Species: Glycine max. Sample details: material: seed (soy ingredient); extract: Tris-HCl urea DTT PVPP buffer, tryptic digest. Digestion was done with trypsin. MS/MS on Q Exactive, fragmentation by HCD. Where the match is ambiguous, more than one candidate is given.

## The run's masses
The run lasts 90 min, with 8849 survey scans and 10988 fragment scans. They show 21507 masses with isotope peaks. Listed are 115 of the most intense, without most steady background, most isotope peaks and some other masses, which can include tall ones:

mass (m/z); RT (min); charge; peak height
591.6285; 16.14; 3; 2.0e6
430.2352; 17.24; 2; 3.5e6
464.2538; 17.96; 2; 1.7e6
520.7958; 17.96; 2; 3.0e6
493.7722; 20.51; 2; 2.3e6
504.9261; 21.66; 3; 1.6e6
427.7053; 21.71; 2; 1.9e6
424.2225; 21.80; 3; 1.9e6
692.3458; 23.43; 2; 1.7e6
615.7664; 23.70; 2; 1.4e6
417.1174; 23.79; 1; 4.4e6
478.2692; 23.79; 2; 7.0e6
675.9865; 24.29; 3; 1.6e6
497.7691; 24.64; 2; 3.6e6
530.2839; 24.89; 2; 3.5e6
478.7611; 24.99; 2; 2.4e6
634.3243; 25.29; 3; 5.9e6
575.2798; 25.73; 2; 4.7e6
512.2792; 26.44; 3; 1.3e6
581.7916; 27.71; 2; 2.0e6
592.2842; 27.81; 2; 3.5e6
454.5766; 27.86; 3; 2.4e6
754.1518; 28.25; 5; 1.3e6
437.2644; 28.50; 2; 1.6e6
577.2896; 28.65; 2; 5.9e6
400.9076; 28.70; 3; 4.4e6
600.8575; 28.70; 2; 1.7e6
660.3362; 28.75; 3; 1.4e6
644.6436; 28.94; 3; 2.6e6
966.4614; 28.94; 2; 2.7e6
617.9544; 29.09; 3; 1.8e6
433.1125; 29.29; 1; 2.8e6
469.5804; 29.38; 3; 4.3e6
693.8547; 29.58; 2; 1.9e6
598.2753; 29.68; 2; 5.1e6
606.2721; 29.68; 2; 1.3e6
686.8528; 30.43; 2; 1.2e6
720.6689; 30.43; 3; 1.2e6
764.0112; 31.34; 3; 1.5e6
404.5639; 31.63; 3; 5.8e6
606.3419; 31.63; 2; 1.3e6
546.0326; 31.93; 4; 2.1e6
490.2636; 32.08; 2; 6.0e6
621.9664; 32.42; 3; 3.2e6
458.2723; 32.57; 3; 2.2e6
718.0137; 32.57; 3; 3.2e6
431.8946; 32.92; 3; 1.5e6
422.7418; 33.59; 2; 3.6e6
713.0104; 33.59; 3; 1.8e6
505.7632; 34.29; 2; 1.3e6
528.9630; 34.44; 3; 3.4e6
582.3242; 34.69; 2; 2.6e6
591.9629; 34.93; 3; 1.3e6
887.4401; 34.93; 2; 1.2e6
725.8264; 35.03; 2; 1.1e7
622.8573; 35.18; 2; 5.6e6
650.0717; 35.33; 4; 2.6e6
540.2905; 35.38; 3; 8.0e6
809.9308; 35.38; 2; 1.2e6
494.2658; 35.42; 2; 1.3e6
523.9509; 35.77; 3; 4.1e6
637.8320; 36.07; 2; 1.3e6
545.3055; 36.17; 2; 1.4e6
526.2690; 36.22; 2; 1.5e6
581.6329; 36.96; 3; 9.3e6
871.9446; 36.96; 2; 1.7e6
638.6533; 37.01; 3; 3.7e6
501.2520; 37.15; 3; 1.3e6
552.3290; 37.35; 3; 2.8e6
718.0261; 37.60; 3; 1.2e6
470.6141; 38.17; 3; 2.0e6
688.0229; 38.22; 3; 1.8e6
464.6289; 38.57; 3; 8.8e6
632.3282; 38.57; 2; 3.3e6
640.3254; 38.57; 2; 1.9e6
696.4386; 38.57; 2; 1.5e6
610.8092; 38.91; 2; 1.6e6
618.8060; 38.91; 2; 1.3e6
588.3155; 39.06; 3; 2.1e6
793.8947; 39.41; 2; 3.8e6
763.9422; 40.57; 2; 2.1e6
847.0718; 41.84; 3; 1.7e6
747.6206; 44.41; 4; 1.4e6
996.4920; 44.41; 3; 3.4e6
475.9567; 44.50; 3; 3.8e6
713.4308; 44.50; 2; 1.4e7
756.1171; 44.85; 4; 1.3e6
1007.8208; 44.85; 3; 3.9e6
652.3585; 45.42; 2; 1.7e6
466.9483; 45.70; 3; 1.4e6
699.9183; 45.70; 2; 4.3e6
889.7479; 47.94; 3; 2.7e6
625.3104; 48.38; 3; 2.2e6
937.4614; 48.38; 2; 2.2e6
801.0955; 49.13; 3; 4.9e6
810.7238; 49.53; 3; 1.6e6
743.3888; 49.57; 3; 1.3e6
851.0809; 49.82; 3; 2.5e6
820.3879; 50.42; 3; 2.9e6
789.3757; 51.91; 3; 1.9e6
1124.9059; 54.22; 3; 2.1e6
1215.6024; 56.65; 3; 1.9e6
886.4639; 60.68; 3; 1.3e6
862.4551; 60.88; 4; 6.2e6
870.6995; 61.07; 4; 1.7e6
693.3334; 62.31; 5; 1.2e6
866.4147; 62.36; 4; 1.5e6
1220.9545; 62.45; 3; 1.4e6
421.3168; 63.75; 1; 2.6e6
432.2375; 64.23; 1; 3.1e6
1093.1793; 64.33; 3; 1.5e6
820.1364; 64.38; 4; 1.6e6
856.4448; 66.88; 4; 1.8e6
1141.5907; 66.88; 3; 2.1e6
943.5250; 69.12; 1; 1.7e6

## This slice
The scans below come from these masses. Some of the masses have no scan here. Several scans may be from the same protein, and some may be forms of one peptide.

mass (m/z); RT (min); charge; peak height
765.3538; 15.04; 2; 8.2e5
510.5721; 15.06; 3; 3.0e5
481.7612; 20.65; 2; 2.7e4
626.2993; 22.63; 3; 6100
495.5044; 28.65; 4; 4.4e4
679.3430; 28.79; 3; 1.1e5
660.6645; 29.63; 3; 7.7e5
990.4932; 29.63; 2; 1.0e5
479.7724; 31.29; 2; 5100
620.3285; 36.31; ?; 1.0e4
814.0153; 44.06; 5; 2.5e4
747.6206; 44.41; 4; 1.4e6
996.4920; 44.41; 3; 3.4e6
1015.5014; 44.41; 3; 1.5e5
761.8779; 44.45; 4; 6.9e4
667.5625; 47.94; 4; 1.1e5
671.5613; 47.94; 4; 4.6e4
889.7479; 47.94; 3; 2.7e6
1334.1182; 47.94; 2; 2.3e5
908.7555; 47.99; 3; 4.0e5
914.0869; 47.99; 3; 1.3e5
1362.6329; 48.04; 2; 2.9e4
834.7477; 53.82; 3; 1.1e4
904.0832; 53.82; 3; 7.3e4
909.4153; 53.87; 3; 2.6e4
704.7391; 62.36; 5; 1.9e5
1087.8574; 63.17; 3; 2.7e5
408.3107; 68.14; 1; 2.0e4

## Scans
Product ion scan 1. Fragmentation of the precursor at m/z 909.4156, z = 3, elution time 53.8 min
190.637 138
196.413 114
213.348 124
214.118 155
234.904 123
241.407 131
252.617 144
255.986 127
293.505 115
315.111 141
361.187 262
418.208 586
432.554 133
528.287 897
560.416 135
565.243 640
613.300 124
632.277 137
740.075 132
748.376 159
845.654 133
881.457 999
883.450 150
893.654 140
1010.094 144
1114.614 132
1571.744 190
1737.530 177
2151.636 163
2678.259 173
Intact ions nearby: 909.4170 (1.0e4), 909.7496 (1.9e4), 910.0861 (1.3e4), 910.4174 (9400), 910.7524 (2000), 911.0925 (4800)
Match: [+43.0058]-GIFGM[+15.9949]IYPGC[+57.0215]PSTFEEPQQPQQR, probability 0.40
Source protein: Glycinin G1 (GY1, P04776), if the peptide is right
Identified fragments:
214.118 → b2
315.111 → PGC[+57.0215] internal
361.187 → b3
418.208 → b4
528.287 → y4
565.243 → b5
881.457 → y7
1571.744 → y13

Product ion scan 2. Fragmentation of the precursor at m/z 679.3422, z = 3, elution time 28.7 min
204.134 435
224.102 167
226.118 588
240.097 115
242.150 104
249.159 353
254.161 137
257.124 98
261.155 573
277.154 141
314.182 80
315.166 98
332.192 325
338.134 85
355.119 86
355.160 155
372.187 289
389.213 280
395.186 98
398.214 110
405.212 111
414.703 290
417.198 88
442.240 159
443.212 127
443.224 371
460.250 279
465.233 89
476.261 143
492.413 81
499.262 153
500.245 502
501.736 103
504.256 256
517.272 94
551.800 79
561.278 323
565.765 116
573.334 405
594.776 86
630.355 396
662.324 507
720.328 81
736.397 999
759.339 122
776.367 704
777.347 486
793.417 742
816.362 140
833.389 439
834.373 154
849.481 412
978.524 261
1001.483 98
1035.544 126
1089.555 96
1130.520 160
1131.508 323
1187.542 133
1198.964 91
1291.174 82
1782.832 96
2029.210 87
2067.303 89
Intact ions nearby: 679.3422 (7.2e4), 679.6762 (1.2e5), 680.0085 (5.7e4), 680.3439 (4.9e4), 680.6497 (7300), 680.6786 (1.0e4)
Match: no reliable match

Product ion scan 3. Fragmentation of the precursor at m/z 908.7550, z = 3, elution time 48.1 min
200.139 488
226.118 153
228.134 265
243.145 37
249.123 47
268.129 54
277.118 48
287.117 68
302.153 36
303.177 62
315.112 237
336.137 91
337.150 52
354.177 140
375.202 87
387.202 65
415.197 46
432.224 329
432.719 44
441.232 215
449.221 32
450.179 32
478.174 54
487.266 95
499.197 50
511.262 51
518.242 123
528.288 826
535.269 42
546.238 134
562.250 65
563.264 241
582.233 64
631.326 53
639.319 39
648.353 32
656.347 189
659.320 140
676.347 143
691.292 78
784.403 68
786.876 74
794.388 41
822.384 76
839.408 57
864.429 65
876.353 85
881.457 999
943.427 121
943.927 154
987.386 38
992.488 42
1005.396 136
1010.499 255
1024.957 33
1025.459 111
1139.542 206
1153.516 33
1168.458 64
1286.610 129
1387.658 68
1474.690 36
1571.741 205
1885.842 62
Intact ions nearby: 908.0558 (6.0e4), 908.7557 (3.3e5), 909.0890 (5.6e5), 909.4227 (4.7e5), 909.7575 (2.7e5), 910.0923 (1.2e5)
Match: [+57.0215]-GIFGMIYPGC[+57.0215]PSTFEEPQQPQQR, probability 0.65
Source protein: Glycinin G1 (GY1, P04776), if the peptide is right
Identified fragments:
200.139 → a2
226.118 → PQ internal
228.134 → b2
249.123 → TF internal
277.118 → FE internal
302.153 → GMI internal
303.177 → y2
315.112 → PGC[+57.0215] internal
336.137 → FGM internal
354.177 → PQQ internal
375.202 → b3
432.224 → b4
432.719 → y7-NH3++
441.232 → y7++
449.221 → IFGM internal
478.174 → YPGC[+57.0215] internal
499.197 → PGC[+57.0215]PS internal
511.262 → y4-NH3
528.288 → y4
535.269 → a5
562.250 → PSTFE internal
563.264 → b5
639.319 → y5-NH3
648.353 → a6
656.347 → y5
676.347 → b6
691.292 → PSTFEE internal
784.403 → y6
839.408 → b7
864.429 → y7-NH3
881.457 → y7
943.427 → y16++
943.927 → y16++ isotope
992.488 → y8-H2O
1010.499 → y8
1024.957 → y17++
1139.542 → y9
1153.516 → b10
1286.610 → y10
1387.658 → y11
1474.690 → y12
1571.741 → y13
1885.842 → y16

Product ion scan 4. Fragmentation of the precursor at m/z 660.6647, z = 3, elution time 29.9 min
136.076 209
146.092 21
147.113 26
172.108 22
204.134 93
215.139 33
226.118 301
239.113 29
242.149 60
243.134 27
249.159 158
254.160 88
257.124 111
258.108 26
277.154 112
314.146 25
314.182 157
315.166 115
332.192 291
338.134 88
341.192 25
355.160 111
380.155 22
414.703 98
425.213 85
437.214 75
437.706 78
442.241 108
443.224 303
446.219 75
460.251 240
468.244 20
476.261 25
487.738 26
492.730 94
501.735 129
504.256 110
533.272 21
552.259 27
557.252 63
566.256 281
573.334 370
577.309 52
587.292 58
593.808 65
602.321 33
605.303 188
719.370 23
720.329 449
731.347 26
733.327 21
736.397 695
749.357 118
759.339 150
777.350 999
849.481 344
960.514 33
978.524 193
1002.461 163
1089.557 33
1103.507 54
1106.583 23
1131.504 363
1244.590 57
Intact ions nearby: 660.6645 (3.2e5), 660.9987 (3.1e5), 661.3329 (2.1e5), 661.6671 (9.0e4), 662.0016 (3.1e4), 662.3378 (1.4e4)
Match: RPSYTN[+0.9840]GPQEIYIQQGK, probability 0.99
Source protein: Glycinin G1 (GY1, P04776)
Identified fragments:
136.076 → imm Y
147.113 → y1
204.134 → y2
215.139 → EI-CO internal
226.118 → PQ internal
242.149 → IQ internal
243.134 → EI internal
249.159 → IY-CO internal
254.160 → b2
257.124 → QQ internal
258.108 → QE internal
277.154 → IY internal
314.146 → QQG internal
314.182 → y3-H2O
315.166 → y3-NH3
332.192 → y3
341.192 → b3
355.160 → PQE internal
437.706 → b8++
442.241 → y4-H2O
443.224 → y4-NH3
460.251 → y4
468.244 → PQEI internal
476.261 → a4
492.730 → b9-H2O++
501.735 → b9++
504.256 → b4
533.272 → YIQQ internal
557.252 → b10-H2O++
566.256 → b10++
573.334 → y5
577.309 → a5
587.292 → b5-H2O
593.808 → y10-NH3++
602.321 → y10++
605.303 → b5
719.370 → y6-NH3
720.329 → b6
736.397 → y6
749.357 → a7
759.339 → b7-H2O
777.350 → b7
849.481 → y7
960.514 → y8-H2O
978.524 → y8
1002.461 → b9
1089.557 → y9-NH3
1103.507 → a10
1106.583 → y9
1131.504 → b10
1244.590 → b11

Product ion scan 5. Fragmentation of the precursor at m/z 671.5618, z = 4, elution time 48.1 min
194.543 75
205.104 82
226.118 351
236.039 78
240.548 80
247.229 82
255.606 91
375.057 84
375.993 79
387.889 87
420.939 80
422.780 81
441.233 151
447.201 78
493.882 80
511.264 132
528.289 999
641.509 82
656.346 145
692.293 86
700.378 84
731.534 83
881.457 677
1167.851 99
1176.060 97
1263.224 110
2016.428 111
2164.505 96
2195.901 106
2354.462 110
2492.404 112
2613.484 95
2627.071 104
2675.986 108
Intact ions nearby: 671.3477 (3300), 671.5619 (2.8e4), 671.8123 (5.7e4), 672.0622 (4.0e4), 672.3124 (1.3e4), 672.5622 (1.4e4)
Match: GIFGM[+15.9949]IYPGC[+57.0215]PSTFEEPQQPQQR, probability 0.55
Source protein: Glycinin G1 (GY1, P04776), if the peptide is right
Identified fragments:
226.118 → PQ internal
441.233 → y7++
511.264 → y4-NH3
528.289 → y4
656.346 → y5
881.457 → y7

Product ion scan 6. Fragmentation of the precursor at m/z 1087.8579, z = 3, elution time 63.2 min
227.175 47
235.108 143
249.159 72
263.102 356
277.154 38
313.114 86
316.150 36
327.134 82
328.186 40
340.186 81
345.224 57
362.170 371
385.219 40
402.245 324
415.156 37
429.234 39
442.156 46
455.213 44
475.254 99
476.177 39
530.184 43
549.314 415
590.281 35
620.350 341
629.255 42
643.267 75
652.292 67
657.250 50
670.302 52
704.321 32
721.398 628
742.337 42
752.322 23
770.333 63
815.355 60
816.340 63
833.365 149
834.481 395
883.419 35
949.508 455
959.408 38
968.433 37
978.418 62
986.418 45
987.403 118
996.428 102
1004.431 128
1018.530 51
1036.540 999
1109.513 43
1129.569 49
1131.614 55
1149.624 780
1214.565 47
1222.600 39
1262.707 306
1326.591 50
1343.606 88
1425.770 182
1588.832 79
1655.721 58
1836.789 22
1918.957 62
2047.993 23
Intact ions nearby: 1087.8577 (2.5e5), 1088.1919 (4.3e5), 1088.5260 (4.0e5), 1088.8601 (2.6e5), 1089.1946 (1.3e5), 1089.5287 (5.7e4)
Match: unknown

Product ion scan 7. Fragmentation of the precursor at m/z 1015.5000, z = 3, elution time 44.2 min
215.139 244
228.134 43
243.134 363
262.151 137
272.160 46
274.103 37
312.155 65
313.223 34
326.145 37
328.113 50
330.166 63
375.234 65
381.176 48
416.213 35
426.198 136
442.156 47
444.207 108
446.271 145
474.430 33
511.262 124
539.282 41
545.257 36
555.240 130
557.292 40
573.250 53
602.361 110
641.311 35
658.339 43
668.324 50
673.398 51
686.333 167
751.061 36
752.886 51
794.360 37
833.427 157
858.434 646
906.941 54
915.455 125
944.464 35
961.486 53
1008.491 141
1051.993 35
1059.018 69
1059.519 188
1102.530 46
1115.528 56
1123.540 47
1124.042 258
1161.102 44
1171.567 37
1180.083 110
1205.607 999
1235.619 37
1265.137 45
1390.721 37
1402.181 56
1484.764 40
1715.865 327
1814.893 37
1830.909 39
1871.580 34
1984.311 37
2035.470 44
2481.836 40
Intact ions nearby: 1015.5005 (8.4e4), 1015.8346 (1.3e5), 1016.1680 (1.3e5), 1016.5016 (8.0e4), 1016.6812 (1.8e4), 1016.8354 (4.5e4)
Match: IESEGGLIETWNPNNK[+57.0215]PFQC[+57.0215]AGVALSR, probability 0.90
Source protein: Glycinin G1 (GY1, P04776)
Identified fragments:
215.139 → a2
228.134 → GGL internal
243.134 → b2
262.151 → y2
272.160 → ALS internal
274.103 → SEG internal
312.155 → b3-H2O
326.145 → NPN internal
330.166 → b3
375.234 → y3
446.271 → y4
511.262 → PNNK[+57.0215] internal
545.257 → a6
555.240 → b6-H2O
573.250 → b6
602.361 → y6
658.339 → a7
668.324 → b7-H2O
673.398 → y7
686.333 → b7
752.886 → y13++
833.427 → y8
858.434 → y15++
906.941 → y16-NH3++
915.455 → y16++
944.464 → y9-NH3
961.486 → y9
1008.491 → y17++
1059.018 → y18++
1123.540 → y19++
1171.567 → y20-NH3++
1180.083 → y20++
1205.607 → y11
1265.137 → y22++
1390.721 → y12
1715.865 → y15

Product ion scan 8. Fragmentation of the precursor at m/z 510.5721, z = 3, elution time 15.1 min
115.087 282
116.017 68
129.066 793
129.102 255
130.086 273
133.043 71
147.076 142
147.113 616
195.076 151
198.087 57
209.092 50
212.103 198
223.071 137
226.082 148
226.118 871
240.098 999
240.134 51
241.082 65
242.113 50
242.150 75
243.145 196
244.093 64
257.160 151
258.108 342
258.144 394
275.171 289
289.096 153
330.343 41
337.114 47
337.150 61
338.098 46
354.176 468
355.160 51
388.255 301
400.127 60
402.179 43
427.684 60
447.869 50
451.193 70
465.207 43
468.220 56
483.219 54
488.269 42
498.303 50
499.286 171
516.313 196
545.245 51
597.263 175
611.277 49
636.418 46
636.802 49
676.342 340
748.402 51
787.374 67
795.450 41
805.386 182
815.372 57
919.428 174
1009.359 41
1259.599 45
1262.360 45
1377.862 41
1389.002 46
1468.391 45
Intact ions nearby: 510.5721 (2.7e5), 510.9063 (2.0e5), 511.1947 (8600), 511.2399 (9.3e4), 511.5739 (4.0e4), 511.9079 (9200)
Match: EQPQQNEC[+57.0215]QIQK, probability 0.99
Source protein: Glycinin G1 (GY1, P04776)
Identified fragments:
129.102 → y1-H2O
130.086 → y1-NH3
133.043 → imm C(cam)
147.113 → y1
226.082 → NE-H2O internal
226.118 → QP internal
240.098 → b2-H2O
241.082 → b2-NH3
242.150 → QI internal
244.093 → NE internal
257.160 → y2-H2O
258.108 → b2
258.144 → y2-NH3
275.171 → y2
289.096 → C[+57.0215]Q internal
337.150 → b3-H2O
354.176 → QPQ internal
355.160 → b3
388.255 → y3
402.179 → C[+57.0215]QI internal
465.207 → b4-H2O
468.220 → PQQN internal
483.219 → b4
498.303 → y4-H2O
499.286 → y4-NH3
516.313 → y4
597.263 → PQQNE internal
611.277 → b5
636.802 → y10++
676.342 → y5
787.374 → y6-H2O
805.386 → y6
919.428 → y7

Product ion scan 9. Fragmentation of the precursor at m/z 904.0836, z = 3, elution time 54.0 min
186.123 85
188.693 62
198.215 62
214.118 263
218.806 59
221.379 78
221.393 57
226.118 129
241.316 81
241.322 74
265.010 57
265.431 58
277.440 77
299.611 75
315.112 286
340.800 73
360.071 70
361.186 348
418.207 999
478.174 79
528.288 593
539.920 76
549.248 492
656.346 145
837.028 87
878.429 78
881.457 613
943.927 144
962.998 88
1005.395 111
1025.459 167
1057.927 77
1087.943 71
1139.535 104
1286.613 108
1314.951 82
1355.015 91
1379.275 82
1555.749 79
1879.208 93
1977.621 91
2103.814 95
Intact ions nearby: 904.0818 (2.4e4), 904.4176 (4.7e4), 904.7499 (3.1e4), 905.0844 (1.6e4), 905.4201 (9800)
Match: [+43.0058]-GIFGMIYPGC[+57.0215]PSTFEEPQQPQQR, probability 0.40
Source protein: Glycinin G1 (GY1, P04776), if the peptide is right
Identified fragments:
186.123 → a2
214.118 → b2
226.118 → PQ internal
315.112 → PGC[+57.0215] internal
361.186 → b3
418.207 → b4
478.174 → YPGC[+57.0215] internal
528.288 → y4
549.248 → b5
656.346 → y5
881.457 → y7
1139.535 → y9
1286.613 → y10

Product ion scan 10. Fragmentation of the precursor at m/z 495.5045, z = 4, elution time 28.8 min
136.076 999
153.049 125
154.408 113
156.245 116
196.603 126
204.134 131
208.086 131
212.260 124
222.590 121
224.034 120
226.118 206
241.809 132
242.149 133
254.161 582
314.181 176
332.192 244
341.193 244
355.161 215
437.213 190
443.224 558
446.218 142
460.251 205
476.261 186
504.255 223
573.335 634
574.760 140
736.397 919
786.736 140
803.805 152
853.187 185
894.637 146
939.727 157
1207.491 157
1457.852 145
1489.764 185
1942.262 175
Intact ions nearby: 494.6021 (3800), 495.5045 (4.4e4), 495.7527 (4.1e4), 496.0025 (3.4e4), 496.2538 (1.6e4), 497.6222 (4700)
Relative to scan 4, the neutral mass is about 0.98 Da lighter. Recurring here: scan 4's b2, b3, b4, y2, y3, y4, y5 and y6. Moved by the same mass, divided by the ion's charge: scan 4's b8++ to 437.213.
Match: RPSYTNGPQEIYIQQGK, probability 0.99
Source protein: Glycinin G1 (GY1, P04776)
Identified fragments:
136.076 → imm Y
204.134 → y2
226.118 → PQ internal
242.149 → IQ internal
254.161 → b2
314.181 → y3-H2O
332.192 → y3
341.193 → b3
355.161 → PQE internal
437.213 → b8++
443.224 → y4-NH3
460.251 → y4
476.261 → a4
504.255 → b4
573.335 → y5
736.397 → y6

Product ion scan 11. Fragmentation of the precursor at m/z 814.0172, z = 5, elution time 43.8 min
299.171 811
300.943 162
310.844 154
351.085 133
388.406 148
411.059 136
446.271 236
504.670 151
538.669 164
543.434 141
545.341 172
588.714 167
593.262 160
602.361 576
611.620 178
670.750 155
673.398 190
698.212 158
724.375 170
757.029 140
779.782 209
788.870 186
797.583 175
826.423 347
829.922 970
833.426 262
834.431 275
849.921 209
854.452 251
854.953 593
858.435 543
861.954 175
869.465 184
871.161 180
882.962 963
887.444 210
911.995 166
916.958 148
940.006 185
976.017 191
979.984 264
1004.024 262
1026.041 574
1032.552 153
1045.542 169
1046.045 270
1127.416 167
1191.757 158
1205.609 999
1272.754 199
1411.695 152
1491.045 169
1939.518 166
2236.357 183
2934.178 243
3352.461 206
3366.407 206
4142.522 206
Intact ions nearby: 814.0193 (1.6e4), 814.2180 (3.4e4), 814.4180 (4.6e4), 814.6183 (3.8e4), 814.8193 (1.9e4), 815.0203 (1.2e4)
Match: LNALK[+57.0215]PDNRIESEGGLIETWNPNNKPFQC[+57.0215]AGVALSR, probability 0.15; alternatively LNALKPDNRIE[+57.0215]SEGGLIETWNPNNKPFQC[+57.0215]AGVALSR, probability 0.05; alternatively LNALKPDNRIESE[+57.0215]GGLIETWNPNNKPFQC[+57.0215]AGVALSR, probability 0.05
The peaks do not settle the modification site.
Source protein: Glycinin G1 (GY1, P04776), if the peptide is right
Identified fragments (first sequence):
299.171 → b3
446.271 → y4
545.341 → y5
602.361 → y6
673.398 → y7
724.375 → y13++
826.423 → b15++
829.922 → y15++
833.426 → y8
834.431 → y8 isotope
882.962 → b16++
979.984 → y17++
1004.024 → b18++
1045.542 → b19-H2O++
1046.045 → b19-NH3++
1205.609 → y11

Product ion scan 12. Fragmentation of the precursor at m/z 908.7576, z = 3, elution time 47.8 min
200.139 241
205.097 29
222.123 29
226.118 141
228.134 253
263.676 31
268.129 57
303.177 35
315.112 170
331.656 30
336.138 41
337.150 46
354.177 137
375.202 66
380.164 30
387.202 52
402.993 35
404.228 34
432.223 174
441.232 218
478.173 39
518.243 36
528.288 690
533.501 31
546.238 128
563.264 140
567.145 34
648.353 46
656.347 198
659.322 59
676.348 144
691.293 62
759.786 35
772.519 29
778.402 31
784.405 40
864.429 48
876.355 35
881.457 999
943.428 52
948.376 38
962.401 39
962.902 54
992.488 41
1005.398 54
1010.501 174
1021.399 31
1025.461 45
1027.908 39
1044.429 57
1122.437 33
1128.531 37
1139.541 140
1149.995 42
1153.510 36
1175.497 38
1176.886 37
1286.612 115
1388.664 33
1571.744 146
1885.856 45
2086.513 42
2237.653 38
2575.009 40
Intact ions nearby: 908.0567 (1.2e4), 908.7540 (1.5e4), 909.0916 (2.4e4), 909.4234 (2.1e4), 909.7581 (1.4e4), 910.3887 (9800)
Match: [+57.0215]-GIFGMIYPGC[+57.0215]PSTFEEPQQPQQR, probability 0.70
Source protein: Glycinin G1 (GY1, P04776), if the peptide is right
Identified fragments:
200.139 → a2
205.097 → FG internal
226.118 → PQ internal
228.134 → b2
303.177 → y2
315.112 → PGC[+57.0215] internal
336.138 → FGM internal
354.177 → PQQ internal
375.202 → b3
404.228 → a4
432.223 → b4
441.232 → y7++
478.173 → YPGC[+57.0215] internal
528.288 → y4
563.264 → b5
648.353 → a6
656.347 → y5
676.348 → b6
691.293 → PSTFEE internal
784.405 → y6
864.429 → y7-NH3
881.457 → y7
943.428 → y16++
992.488 → y8-H2O
1010.501 → y8
1139.541 → y9
1153.510 → b10
1286.612 → y10
1571.744 → y13
1885.856 → y16

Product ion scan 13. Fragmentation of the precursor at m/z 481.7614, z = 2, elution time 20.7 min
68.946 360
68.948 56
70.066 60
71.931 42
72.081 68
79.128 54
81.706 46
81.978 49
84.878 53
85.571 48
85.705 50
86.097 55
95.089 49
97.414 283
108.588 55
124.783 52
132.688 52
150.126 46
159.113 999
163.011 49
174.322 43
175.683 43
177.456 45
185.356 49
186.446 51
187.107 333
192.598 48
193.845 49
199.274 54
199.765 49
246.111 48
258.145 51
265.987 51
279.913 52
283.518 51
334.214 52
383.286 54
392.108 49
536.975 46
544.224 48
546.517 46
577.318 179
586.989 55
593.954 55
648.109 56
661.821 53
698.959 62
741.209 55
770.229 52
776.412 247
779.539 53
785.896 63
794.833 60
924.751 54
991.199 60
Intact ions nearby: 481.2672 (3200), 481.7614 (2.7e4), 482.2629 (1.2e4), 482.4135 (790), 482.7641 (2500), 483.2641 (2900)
Match: SVAQSLTEK, probability 0.85
Source protein: Low-temperature-induced 65 kDa protein (PM39, K7LDT9)
Identified fragments:
72.081 → imm V
86.097 → imm L/I
159.113 → a2
187.107 → b2
258.145 → b3
577.318 → y5
776.412 → y7

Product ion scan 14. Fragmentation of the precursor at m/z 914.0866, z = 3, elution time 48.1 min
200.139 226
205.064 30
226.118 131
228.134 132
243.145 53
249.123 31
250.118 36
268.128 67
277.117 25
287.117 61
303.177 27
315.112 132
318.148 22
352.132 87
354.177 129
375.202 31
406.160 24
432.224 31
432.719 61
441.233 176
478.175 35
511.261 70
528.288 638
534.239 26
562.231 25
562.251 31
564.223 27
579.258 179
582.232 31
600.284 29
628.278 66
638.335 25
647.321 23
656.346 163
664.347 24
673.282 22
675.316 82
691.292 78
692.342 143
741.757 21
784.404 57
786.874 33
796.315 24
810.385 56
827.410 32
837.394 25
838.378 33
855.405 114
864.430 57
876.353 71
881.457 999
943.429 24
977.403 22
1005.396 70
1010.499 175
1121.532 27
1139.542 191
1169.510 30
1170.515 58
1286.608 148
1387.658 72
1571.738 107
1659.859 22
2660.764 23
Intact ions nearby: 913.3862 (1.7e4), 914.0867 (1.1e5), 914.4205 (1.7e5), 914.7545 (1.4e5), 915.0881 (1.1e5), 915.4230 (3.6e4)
Match: [+57.0215]-GIFGM[+15.9949]IYPGC[+57.0215]PSTFEEPQQPQQR, probability 0.70
Source protein: Glycinin G1 (GY1, P04776), if the peptide is right
Identified fragments:
200.139 → a2
205.064 → GM[+15.9949] internal
226.118 → PQ internal
228.134 → b2
249.123 → TF internal
277.117 → FE internal
303.177 → y2
315.112 → PGC[+57.0215] internal
318.148 → GM[+15.9949]I internal
352.132 → FGM[+15.9949] internal
354.177 → PQQ internal
375.202 → b3
406.160 → FEE internal
432.224 → b4
432.719 → y7-NH3++
441.233 → y7++
478.175 → YPGC[+57.0215] internal
511.261 → y4-NH3
528.288 → y4
562.251 → PSTFE internal
579.258 → b5
656.346 → y5
664.347 → a6
691.292 → PSTFEE internal
692.342 → b6
784.404 → y6
827.410 → a7
837.394 → b7-H2O
838.378 → y21+++
855.405 → b7
864.430 → y7-NH3
881.457 → y7
943.429 → y16++
1010.499 → y8
1121.532 → y9-H2O
1139.542 → y9
1169.510 → b10
1286.608 → y10
1387.658 → y11
1571.738 → y13

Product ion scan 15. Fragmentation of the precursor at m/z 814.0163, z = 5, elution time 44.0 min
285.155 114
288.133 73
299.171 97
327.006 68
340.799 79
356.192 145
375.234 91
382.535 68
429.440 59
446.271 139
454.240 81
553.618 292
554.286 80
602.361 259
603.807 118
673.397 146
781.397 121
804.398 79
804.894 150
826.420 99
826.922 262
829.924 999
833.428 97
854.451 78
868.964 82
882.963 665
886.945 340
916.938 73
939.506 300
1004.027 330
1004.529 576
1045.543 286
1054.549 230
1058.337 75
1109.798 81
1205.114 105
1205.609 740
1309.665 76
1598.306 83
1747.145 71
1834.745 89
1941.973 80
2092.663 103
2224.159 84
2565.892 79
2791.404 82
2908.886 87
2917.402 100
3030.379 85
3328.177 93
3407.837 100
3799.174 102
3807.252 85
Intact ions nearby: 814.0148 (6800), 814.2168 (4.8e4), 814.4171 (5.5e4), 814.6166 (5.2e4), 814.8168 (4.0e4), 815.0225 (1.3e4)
Match: [+57.0215]-LNALKPDNRIESEGGLIETWNPNNKPFQC[+57.0215]AGVALSR, probability 0.35
Source protein: Glycinin G1 (GY1, P04776), if the peptide is right
Identified fragments:
285.155 → b2
288.133 → TW internal
299.171 → NAL internal
356.192 → b3
375.234 → y3
446.271 → y4
454.240 → PNNK internal
553.618 → y15+++
602.361 → y6
673.397 → y7
781.397 → y14++
826.420 → b15++
829.924 → y15++
833.428 → y8
882.963 → b16++
886.945 → y16++
939.506 → b17++
1004.027 → b18++
1004.529 → b18++ isotope
1045.543 → b19-H2O++
1054.549 → b19++
1205.609 → y11

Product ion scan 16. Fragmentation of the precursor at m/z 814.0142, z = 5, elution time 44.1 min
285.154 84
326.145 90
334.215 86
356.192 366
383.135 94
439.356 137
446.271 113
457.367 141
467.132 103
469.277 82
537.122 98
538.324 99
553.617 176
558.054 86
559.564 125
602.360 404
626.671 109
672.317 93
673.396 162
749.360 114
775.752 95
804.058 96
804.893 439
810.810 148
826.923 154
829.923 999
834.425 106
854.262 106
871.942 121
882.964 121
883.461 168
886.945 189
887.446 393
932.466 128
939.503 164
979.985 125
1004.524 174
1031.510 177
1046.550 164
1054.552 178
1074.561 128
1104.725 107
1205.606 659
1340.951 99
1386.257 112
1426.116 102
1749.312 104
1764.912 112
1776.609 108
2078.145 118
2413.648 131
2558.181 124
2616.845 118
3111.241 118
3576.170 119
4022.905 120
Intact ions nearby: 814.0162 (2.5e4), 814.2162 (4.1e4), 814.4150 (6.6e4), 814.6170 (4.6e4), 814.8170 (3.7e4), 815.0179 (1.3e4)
Match: [+57.0215]-LNALKPDNRIESEGGLIETWNPNNKPFQC[+57.0215]AGVALSR, probability 0.40
Source protein: Glycinin G1 (GY1, P04776), if the peptide is right
Identified fragments:
285.154 → b2
326.145 → NPN internal
356.192 → b3
446.271 → y4
469.277 → b4
553.617 → y15+++
602.360 → y6
626.671 → b17+++
673.396 → y7
829.923 → y15++
882.964 → b16++
883.461 → b16++ isotope
886.945 → y16++
887.446 → y16++ isotope
939.503 → b17++
979.985 → y17++
1054.552 → b19++
1205.606 → y11
1764.912 → b16

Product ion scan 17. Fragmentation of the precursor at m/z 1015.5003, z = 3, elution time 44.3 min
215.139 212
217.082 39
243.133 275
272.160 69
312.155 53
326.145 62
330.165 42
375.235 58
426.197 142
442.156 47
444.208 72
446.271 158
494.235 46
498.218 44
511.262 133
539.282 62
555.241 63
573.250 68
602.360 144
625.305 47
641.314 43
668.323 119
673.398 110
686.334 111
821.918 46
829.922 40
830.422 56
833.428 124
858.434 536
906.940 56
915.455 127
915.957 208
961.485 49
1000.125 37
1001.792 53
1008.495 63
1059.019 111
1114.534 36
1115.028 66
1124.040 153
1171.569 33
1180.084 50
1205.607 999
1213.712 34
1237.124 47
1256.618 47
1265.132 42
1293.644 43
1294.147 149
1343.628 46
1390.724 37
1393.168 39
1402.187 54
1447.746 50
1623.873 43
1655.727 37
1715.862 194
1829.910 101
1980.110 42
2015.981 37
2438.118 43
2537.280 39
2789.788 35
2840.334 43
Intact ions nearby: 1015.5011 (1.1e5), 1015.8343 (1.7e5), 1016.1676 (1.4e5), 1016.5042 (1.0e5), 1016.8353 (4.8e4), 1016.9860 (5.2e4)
Same precursor as scan 7 and at about the same time. The peaks in common include that scan's y12, y15, y15++, y16++, y17++, y18++, y20++ and y22++.
Match: IESEGGLIETWNPNNK[+57.0215]PFQC[+57.0215]AGVALSR, probability 0.70
Source protein: Glycinin G1 (GY1, P04776), if the peptide is right
Identified fragments:
215.139 → a2
217.082 → ES internal
243.133 → b2
272.160 → ALS internal
312.155 → b3-H2O
326.145 → NPN internal
330.165 → b3
375.235 → y3
446.271 → y4
498.218 → b5-H2O
511.262 → PNNK[+57.0215] internal
555.241 → b6-H2O
573.250 → b6
602.360 → y6
668.323 → b7-H2O
673.398 → y7
686.334 → b7
833.428 → y8
858.434 → y15++
906.940 → y16-NH3++
915.455 → y16++
915.957 → y16++ isotope
961.485 → y9
1008.495 → y17++
1059.019 → y18++
1114.534 → y19-H2O++
1115.028 → y19-NH3++
1171.569 → y20-NH3++
1180.084 → y20++
1205.607 → y11
1256.618 → y22-NH3++
1265.132 → y22++
1293.644 → y23++
1390.724 → y12
1393.168 → y25-NH3++
1715.862 → y15
1829.910 → y16
2015.981 → y17

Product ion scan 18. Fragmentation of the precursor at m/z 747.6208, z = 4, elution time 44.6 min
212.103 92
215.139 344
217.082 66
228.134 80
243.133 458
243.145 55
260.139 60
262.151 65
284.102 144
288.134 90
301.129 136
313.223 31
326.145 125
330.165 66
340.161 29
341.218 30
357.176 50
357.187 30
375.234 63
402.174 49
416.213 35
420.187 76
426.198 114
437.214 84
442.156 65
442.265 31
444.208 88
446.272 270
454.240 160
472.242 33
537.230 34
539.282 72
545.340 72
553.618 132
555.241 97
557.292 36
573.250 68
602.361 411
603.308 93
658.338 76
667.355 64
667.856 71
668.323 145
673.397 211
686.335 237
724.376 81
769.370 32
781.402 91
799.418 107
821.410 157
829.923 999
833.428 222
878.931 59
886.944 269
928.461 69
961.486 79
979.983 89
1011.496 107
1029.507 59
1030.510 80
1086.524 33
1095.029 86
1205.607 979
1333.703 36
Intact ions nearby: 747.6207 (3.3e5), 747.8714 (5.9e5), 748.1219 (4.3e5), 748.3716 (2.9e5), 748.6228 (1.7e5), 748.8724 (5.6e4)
Against scan 7, the neutral mass is about 57.02 Da lighter. Recurring here: scan 7's y2, y3, y4, y6, y7, y8, y9 and y11. Shifted by that mass, divided by the ion's charge: scan 7's y12 to 1333.703, y13++ to 724.376, y15++ to 829.923, y16++ to 886.944, y17++ to 979.983.
Match: IESEGGLIETWNPNNKPFQC[+57.0215]AGVALSR, probability 0.99
Source protein: Glycinin G1 (GY1, P04776)
Identified fragments:
212.103 → NP internal
215.139 → a2
217.082 → ES internal
228.134 → GGL internal
243.133 → b2
243.145 → NK internal
260.139 → TW-CO internal
262.151 → y2
288.134 → TW internal
301.129 → WN internal
326.145 → NPN internal
330.165 → b3
341.218 → GGLI internal
357.176 → EGGL internal
357.187 → NNK internal
375.234 → y3
402.174 → TWN internal
446.272 → y4
454.240 → PNNK internal
472.242 → y9-H2O++
545.340 → y5
553.618 → y15+++
555.241 → b6-H2O
573.250 → b6
602.361 → y6
603.308 → y11++
658.338 → a7
667.355 → y12++
667.856 → y12++ isotope
668.323 → b7-H2O
673.397 → y7
686.335 → b7
724.376 → y13++
781.402 → y14++
799.418 → b8
821.410 → y15-NH3++
829.923 → y15++
833.428 → y8
886.944 → y16++
928.461 → b9
961.486 → y9
979.983 → y17++
1011.496 → b10-H2O
1029.507 → b10
1030.510 → y18++
1086.524 → y19-NH3++
1095.029 → y19++
1205.607 → y11
1333.703 → y12

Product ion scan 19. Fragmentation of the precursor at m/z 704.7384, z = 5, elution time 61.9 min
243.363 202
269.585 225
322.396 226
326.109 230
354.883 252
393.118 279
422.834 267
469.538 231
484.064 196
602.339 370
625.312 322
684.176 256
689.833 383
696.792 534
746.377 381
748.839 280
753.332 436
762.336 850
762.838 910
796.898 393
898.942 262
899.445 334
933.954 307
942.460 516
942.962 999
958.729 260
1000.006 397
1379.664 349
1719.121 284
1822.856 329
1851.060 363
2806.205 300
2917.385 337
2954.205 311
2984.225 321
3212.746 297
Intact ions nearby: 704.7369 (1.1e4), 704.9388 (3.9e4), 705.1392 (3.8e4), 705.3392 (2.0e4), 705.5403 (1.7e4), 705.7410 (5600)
Match: GKHQQEEENEGGSILSGFTLEFLEH[+57.0215]AFSVDK, probability 0.25; alternatively GKHQQEEENEGGSILSGFTLEFLE[+57.0215]HAFSVDK, probability 0.10
The peaks do not settle the modification site.
Source protein: Glycinin G1 (GY1, P04776), if the peptide is right
Identified fragments (first sequence):
625.312 → y10++
689.833 → y11++
696.792 → b13-H2O++
746.377 → y12++
753.332 → b14-H2O++
762.336 → b14++
762.838 → b14++ isotope
796.898 → y13++
898.942 → y15++
899.445 → y15++ isotope
933.954 → y16-NH3++
942.460 → y16++
942.962 → y16++ isotope

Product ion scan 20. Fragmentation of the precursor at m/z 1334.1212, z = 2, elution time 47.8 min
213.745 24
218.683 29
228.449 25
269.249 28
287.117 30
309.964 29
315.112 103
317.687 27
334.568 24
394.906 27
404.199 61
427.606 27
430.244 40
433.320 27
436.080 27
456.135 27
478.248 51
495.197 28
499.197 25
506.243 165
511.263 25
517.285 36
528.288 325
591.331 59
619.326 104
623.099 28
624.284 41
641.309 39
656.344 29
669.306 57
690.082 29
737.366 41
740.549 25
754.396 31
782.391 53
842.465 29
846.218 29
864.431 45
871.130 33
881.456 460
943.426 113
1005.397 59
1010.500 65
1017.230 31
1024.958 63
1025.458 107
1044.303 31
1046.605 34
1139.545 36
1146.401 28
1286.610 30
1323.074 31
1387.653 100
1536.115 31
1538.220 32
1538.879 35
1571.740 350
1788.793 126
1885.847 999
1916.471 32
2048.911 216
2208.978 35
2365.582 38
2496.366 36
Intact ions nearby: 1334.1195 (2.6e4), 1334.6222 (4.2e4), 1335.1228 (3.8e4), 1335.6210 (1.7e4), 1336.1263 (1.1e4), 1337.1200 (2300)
Match: GIFGMIYPGC[+57.0215]PSTFEEPQQPQQR, probability 0.99
Source protein: Glycinin G1 (GY1, P04776)
Identified fragments:
315.112 → PGC[+57.0215] internal
478.248 → a5
499.197 → PGC[+57.0215]PS internal
506.243 → b5
511.263 → y4-NH3
528.288 → y4
591.331 → a6
619.326 → b6
656.344 → y5
754.396 → a7
782.391 → b7
864.431 → y7-NH3
881.456 → y7
943.426 → y16++
1010.500 → y8
1024.958 → y17++
1025.458 → y17++ isotope
1139.545 → y9
1286.610 → y10
1387.653 → y11
1571.740 → y13
1788.793 → y15
1885.847 → y16
2048.911 → y17

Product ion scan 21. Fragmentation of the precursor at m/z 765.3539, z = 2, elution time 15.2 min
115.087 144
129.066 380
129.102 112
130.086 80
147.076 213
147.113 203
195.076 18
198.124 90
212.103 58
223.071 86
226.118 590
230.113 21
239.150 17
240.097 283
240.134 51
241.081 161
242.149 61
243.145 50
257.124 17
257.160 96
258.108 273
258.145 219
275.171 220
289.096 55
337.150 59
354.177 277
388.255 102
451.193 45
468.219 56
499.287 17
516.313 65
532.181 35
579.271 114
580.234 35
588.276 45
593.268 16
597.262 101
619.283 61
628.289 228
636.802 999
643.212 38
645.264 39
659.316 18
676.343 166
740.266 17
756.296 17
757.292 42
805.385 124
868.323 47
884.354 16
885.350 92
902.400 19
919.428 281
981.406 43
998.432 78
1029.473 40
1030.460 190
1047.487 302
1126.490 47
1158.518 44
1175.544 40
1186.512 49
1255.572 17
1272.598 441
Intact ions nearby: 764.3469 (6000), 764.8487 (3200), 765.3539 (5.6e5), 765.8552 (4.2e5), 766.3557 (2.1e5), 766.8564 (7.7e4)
Same neutral mass as scan 8, in a different charge state and at about the same time. Shared peaks include that scan's y1, y2, y3, y4, y5, y6, y7 and y10++.
Match: EQPQQNEC[+57.0215]QIQK, probability 0.99
Source protein: Glycinin G1 (GY1, P04776)
Identified fragments:
129.102 → y1-H2O
130.086 → y1-NH3
147.113 → y1
198.124 → QP-CO internal
226.118 → QP internal
230.113 → a2
240.097 → b2-H2O
241.081 → b2-NH3
242.149 → QI internal
257.124 → QQ internal
257.160 → y2-H2O
258.108 → b2
258.145 → y2-NH3
275.171 → y2
289.096 → C[+57.0215]Q internal
337.150 → b3-H2O
354.177 → QPQ internal
388.255 → y3
468.219 → PQQN internal
499.287 → y4-NH3
516.313 → y4
532.181 → QNEC[+57.0215] internal
579.271 → y9-H2O++
588.276 → y9++
593.268 → b5-H2O
597.262 → PQQNE internal
628.289 → y10-NH3++
636.802 → y10++
659.316 → y5-NH3
676.343 → y5
757.292 → PQQNEC[+57.0215] internal
805.385 → y6
902.400 → y7-NH3
919.428 → y7
1029.473 → y8-H2O
1030.460 → y8-NH3
1047.487 → y8
1158.518 → y9-NH3
1175.544 → y9
1255.572 → y10-NH3
1272.598 → y10

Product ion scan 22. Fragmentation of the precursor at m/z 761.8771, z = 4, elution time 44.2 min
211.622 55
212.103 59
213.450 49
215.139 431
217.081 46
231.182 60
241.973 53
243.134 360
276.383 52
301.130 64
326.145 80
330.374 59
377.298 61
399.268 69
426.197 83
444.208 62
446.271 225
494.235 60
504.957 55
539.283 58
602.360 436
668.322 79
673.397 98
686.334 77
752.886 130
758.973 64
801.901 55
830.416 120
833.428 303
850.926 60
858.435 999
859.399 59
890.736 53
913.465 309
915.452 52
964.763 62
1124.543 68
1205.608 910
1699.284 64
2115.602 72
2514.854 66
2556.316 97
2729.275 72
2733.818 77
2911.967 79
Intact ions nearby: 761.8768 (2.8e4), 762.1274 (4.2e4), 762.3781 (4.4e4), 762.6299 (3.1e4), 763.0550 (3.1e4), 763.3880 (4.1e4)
Match: IESEGGLIETWNPNNK[+57.0215]PFQC[+57.0215]AGVALSR, probability 0.40
Source protein: Glycinin G1 (GY1, P04776), if the peptide is right
Identified fragments:
212.103 → NP internal
215.139 → a2
217.081 → ES internal
243.134 → b2
301.130 → WN internal
326.145 → NPN internal
446.271 → y4
602.360 → y6
668.322 → b7-H2O
673.397 → y7
686.334 → b7
752.886 → y13++
833.428 → y8
858.435 → y15++
915.452 → y16++
1205.608 → y11

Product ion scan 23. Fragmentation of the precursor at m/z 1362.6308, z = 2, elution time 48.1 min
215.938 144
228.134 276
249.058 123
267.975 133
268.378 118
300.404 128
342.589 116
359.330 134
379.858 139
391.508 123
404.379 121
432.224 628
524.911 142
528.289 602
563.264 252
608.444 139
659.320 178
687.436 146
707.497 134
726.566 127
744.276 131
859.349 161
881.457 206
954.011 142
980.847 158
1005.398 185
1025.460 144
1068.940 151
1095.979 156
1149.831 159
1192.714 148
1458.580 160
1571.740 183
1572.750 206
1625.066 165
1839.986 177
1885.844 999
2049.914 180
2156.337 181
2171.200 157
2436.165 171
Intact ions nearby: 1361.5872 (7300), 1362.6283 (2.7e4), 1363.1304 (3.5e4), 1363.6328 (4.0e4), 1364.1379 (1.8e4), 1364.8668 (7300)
Match: [+57.0215]-GIFGMIYPGC[+57.0215]PSTFEEPQQPQQR, probability 0.40
Source protein: Glycinin G1 (GY1, P04776), if the peptide is right
Identified fragments:
228.134 → b2
432.224 → b4
528.289 → y4
563.264 → b5
881.457 → y7
1571.740 → y13
1572.750 → y13 isotope
1885.844 → y16

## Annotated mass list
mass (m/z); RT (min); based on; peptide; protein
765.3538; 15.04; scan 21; EQPQQNEC[+57.0215]QIQK; GY1
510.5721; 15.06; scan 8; EQPQQNEC[+57.0215]QIQK; GY1
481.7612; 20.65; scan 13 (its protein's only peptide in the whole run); SVAQSLTEK; PM39 (rests on one peptide)
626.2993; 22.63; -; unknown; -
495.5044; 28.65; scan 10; RPSYTNGPQEIYIQQGK; GY1
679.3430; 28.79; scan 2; unknown; -
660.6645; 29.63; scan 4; RPSYTN[+0.9840]GPQEIYIQQGK; GY1
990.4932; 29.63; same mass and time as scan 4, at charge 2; RPSYTN[+0.9840]GPQEIYIQQGK; GY1
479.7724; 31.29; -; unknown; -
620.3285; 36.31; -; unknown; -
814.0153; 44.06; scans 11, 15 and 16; [+57.0215]-LNALKPDNRIESEGGLIETWNPNNKPFQC[+57.0215]AGVALSR (only a guess); GY1, if the peptide is right
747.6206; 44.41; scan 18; IESEGGLIETWNPNNKPFQC[+57.0215]AGVALSR; GY1
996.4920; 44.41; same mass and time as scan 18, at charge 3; IESEGGLIETWNPNNKPFQC[+57.0215]AGVALSR; GY1
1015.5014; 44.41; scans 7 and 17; IESEGGLIETWNPNNK[+57.0215]PFQC[+57.0215]AGVALSR; GY1
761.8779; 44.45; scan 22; IESEGGLIETWNPNNK[+57.0215]PFQC[+57.0215]AGVALSR (only a guess); GY1, if the peptide is right
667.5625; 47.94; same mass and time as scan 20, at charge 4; GIFGMIYPGC[+57.0215]PSTFEEPQQPQQR; GY1
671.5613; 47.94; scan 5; GIFGM[+15.9949]IYPGC[+57.0215]PSTFEEPQQPQQR (uncertain); GY1, if the peptide is right
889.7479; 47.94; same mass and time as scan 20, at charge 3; GIFGMIYPGC[+57.0215]PSTFEEPQQPQQR; GY1
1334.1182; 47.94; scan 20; GIFGMIYPGC[+57.0215]PSTFEEPQQPQQR; GY1
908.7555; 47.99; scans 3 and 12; [+57.0215]-GIFGMIYPGC[+57.0215]PSTFEEPQQPQQR (uncertain); GY1, if the peptide is right
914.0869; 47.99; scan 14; [+57.0215]-GIFGM[+15.9949]IYPGC[+57.0215]PSTFEEPQQPQQR (uncertain); GY1, if the peptide is right
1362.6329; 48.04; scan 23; [+57.0215]-GIFGMIYPGC[+57.0215]PSTFEEPQQPQQR (only a guess); GY1, if the peptide is right
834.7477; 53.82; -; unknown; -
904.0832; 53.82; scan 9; [+43.0058]-GIFGMIYPGC[+57.0215]PSTFEEPQQPQQR (only a guess); GY1, if the peptide is right
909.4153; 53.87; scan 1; [+43.0058]-GIFGM[+15.9949]IYPGC[+57.0215]PSTFEEPQQPQQR (only a guess); GY1, if the peptide is right
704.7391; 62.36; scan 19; GKHQQEEENEGGSILSGFTLEFLEH[+57.0215]AFSVDK (only a guess); GY1, if the peptide is right
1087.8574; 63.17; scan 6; unknown; -
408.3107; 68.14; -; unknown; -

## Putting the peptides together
- Scans 4, 7, 8, 10, 18, 20 and 21: 4 peptides of Glycinin G1 (GY1, P04776). These scans cover residues 24-35, 45-71 and 81-120 of its 495 residues. Scans 1, 3, 5, 9, 11, 12, 14, 15, 16, 17, 19, 22 and 23 may belong here too.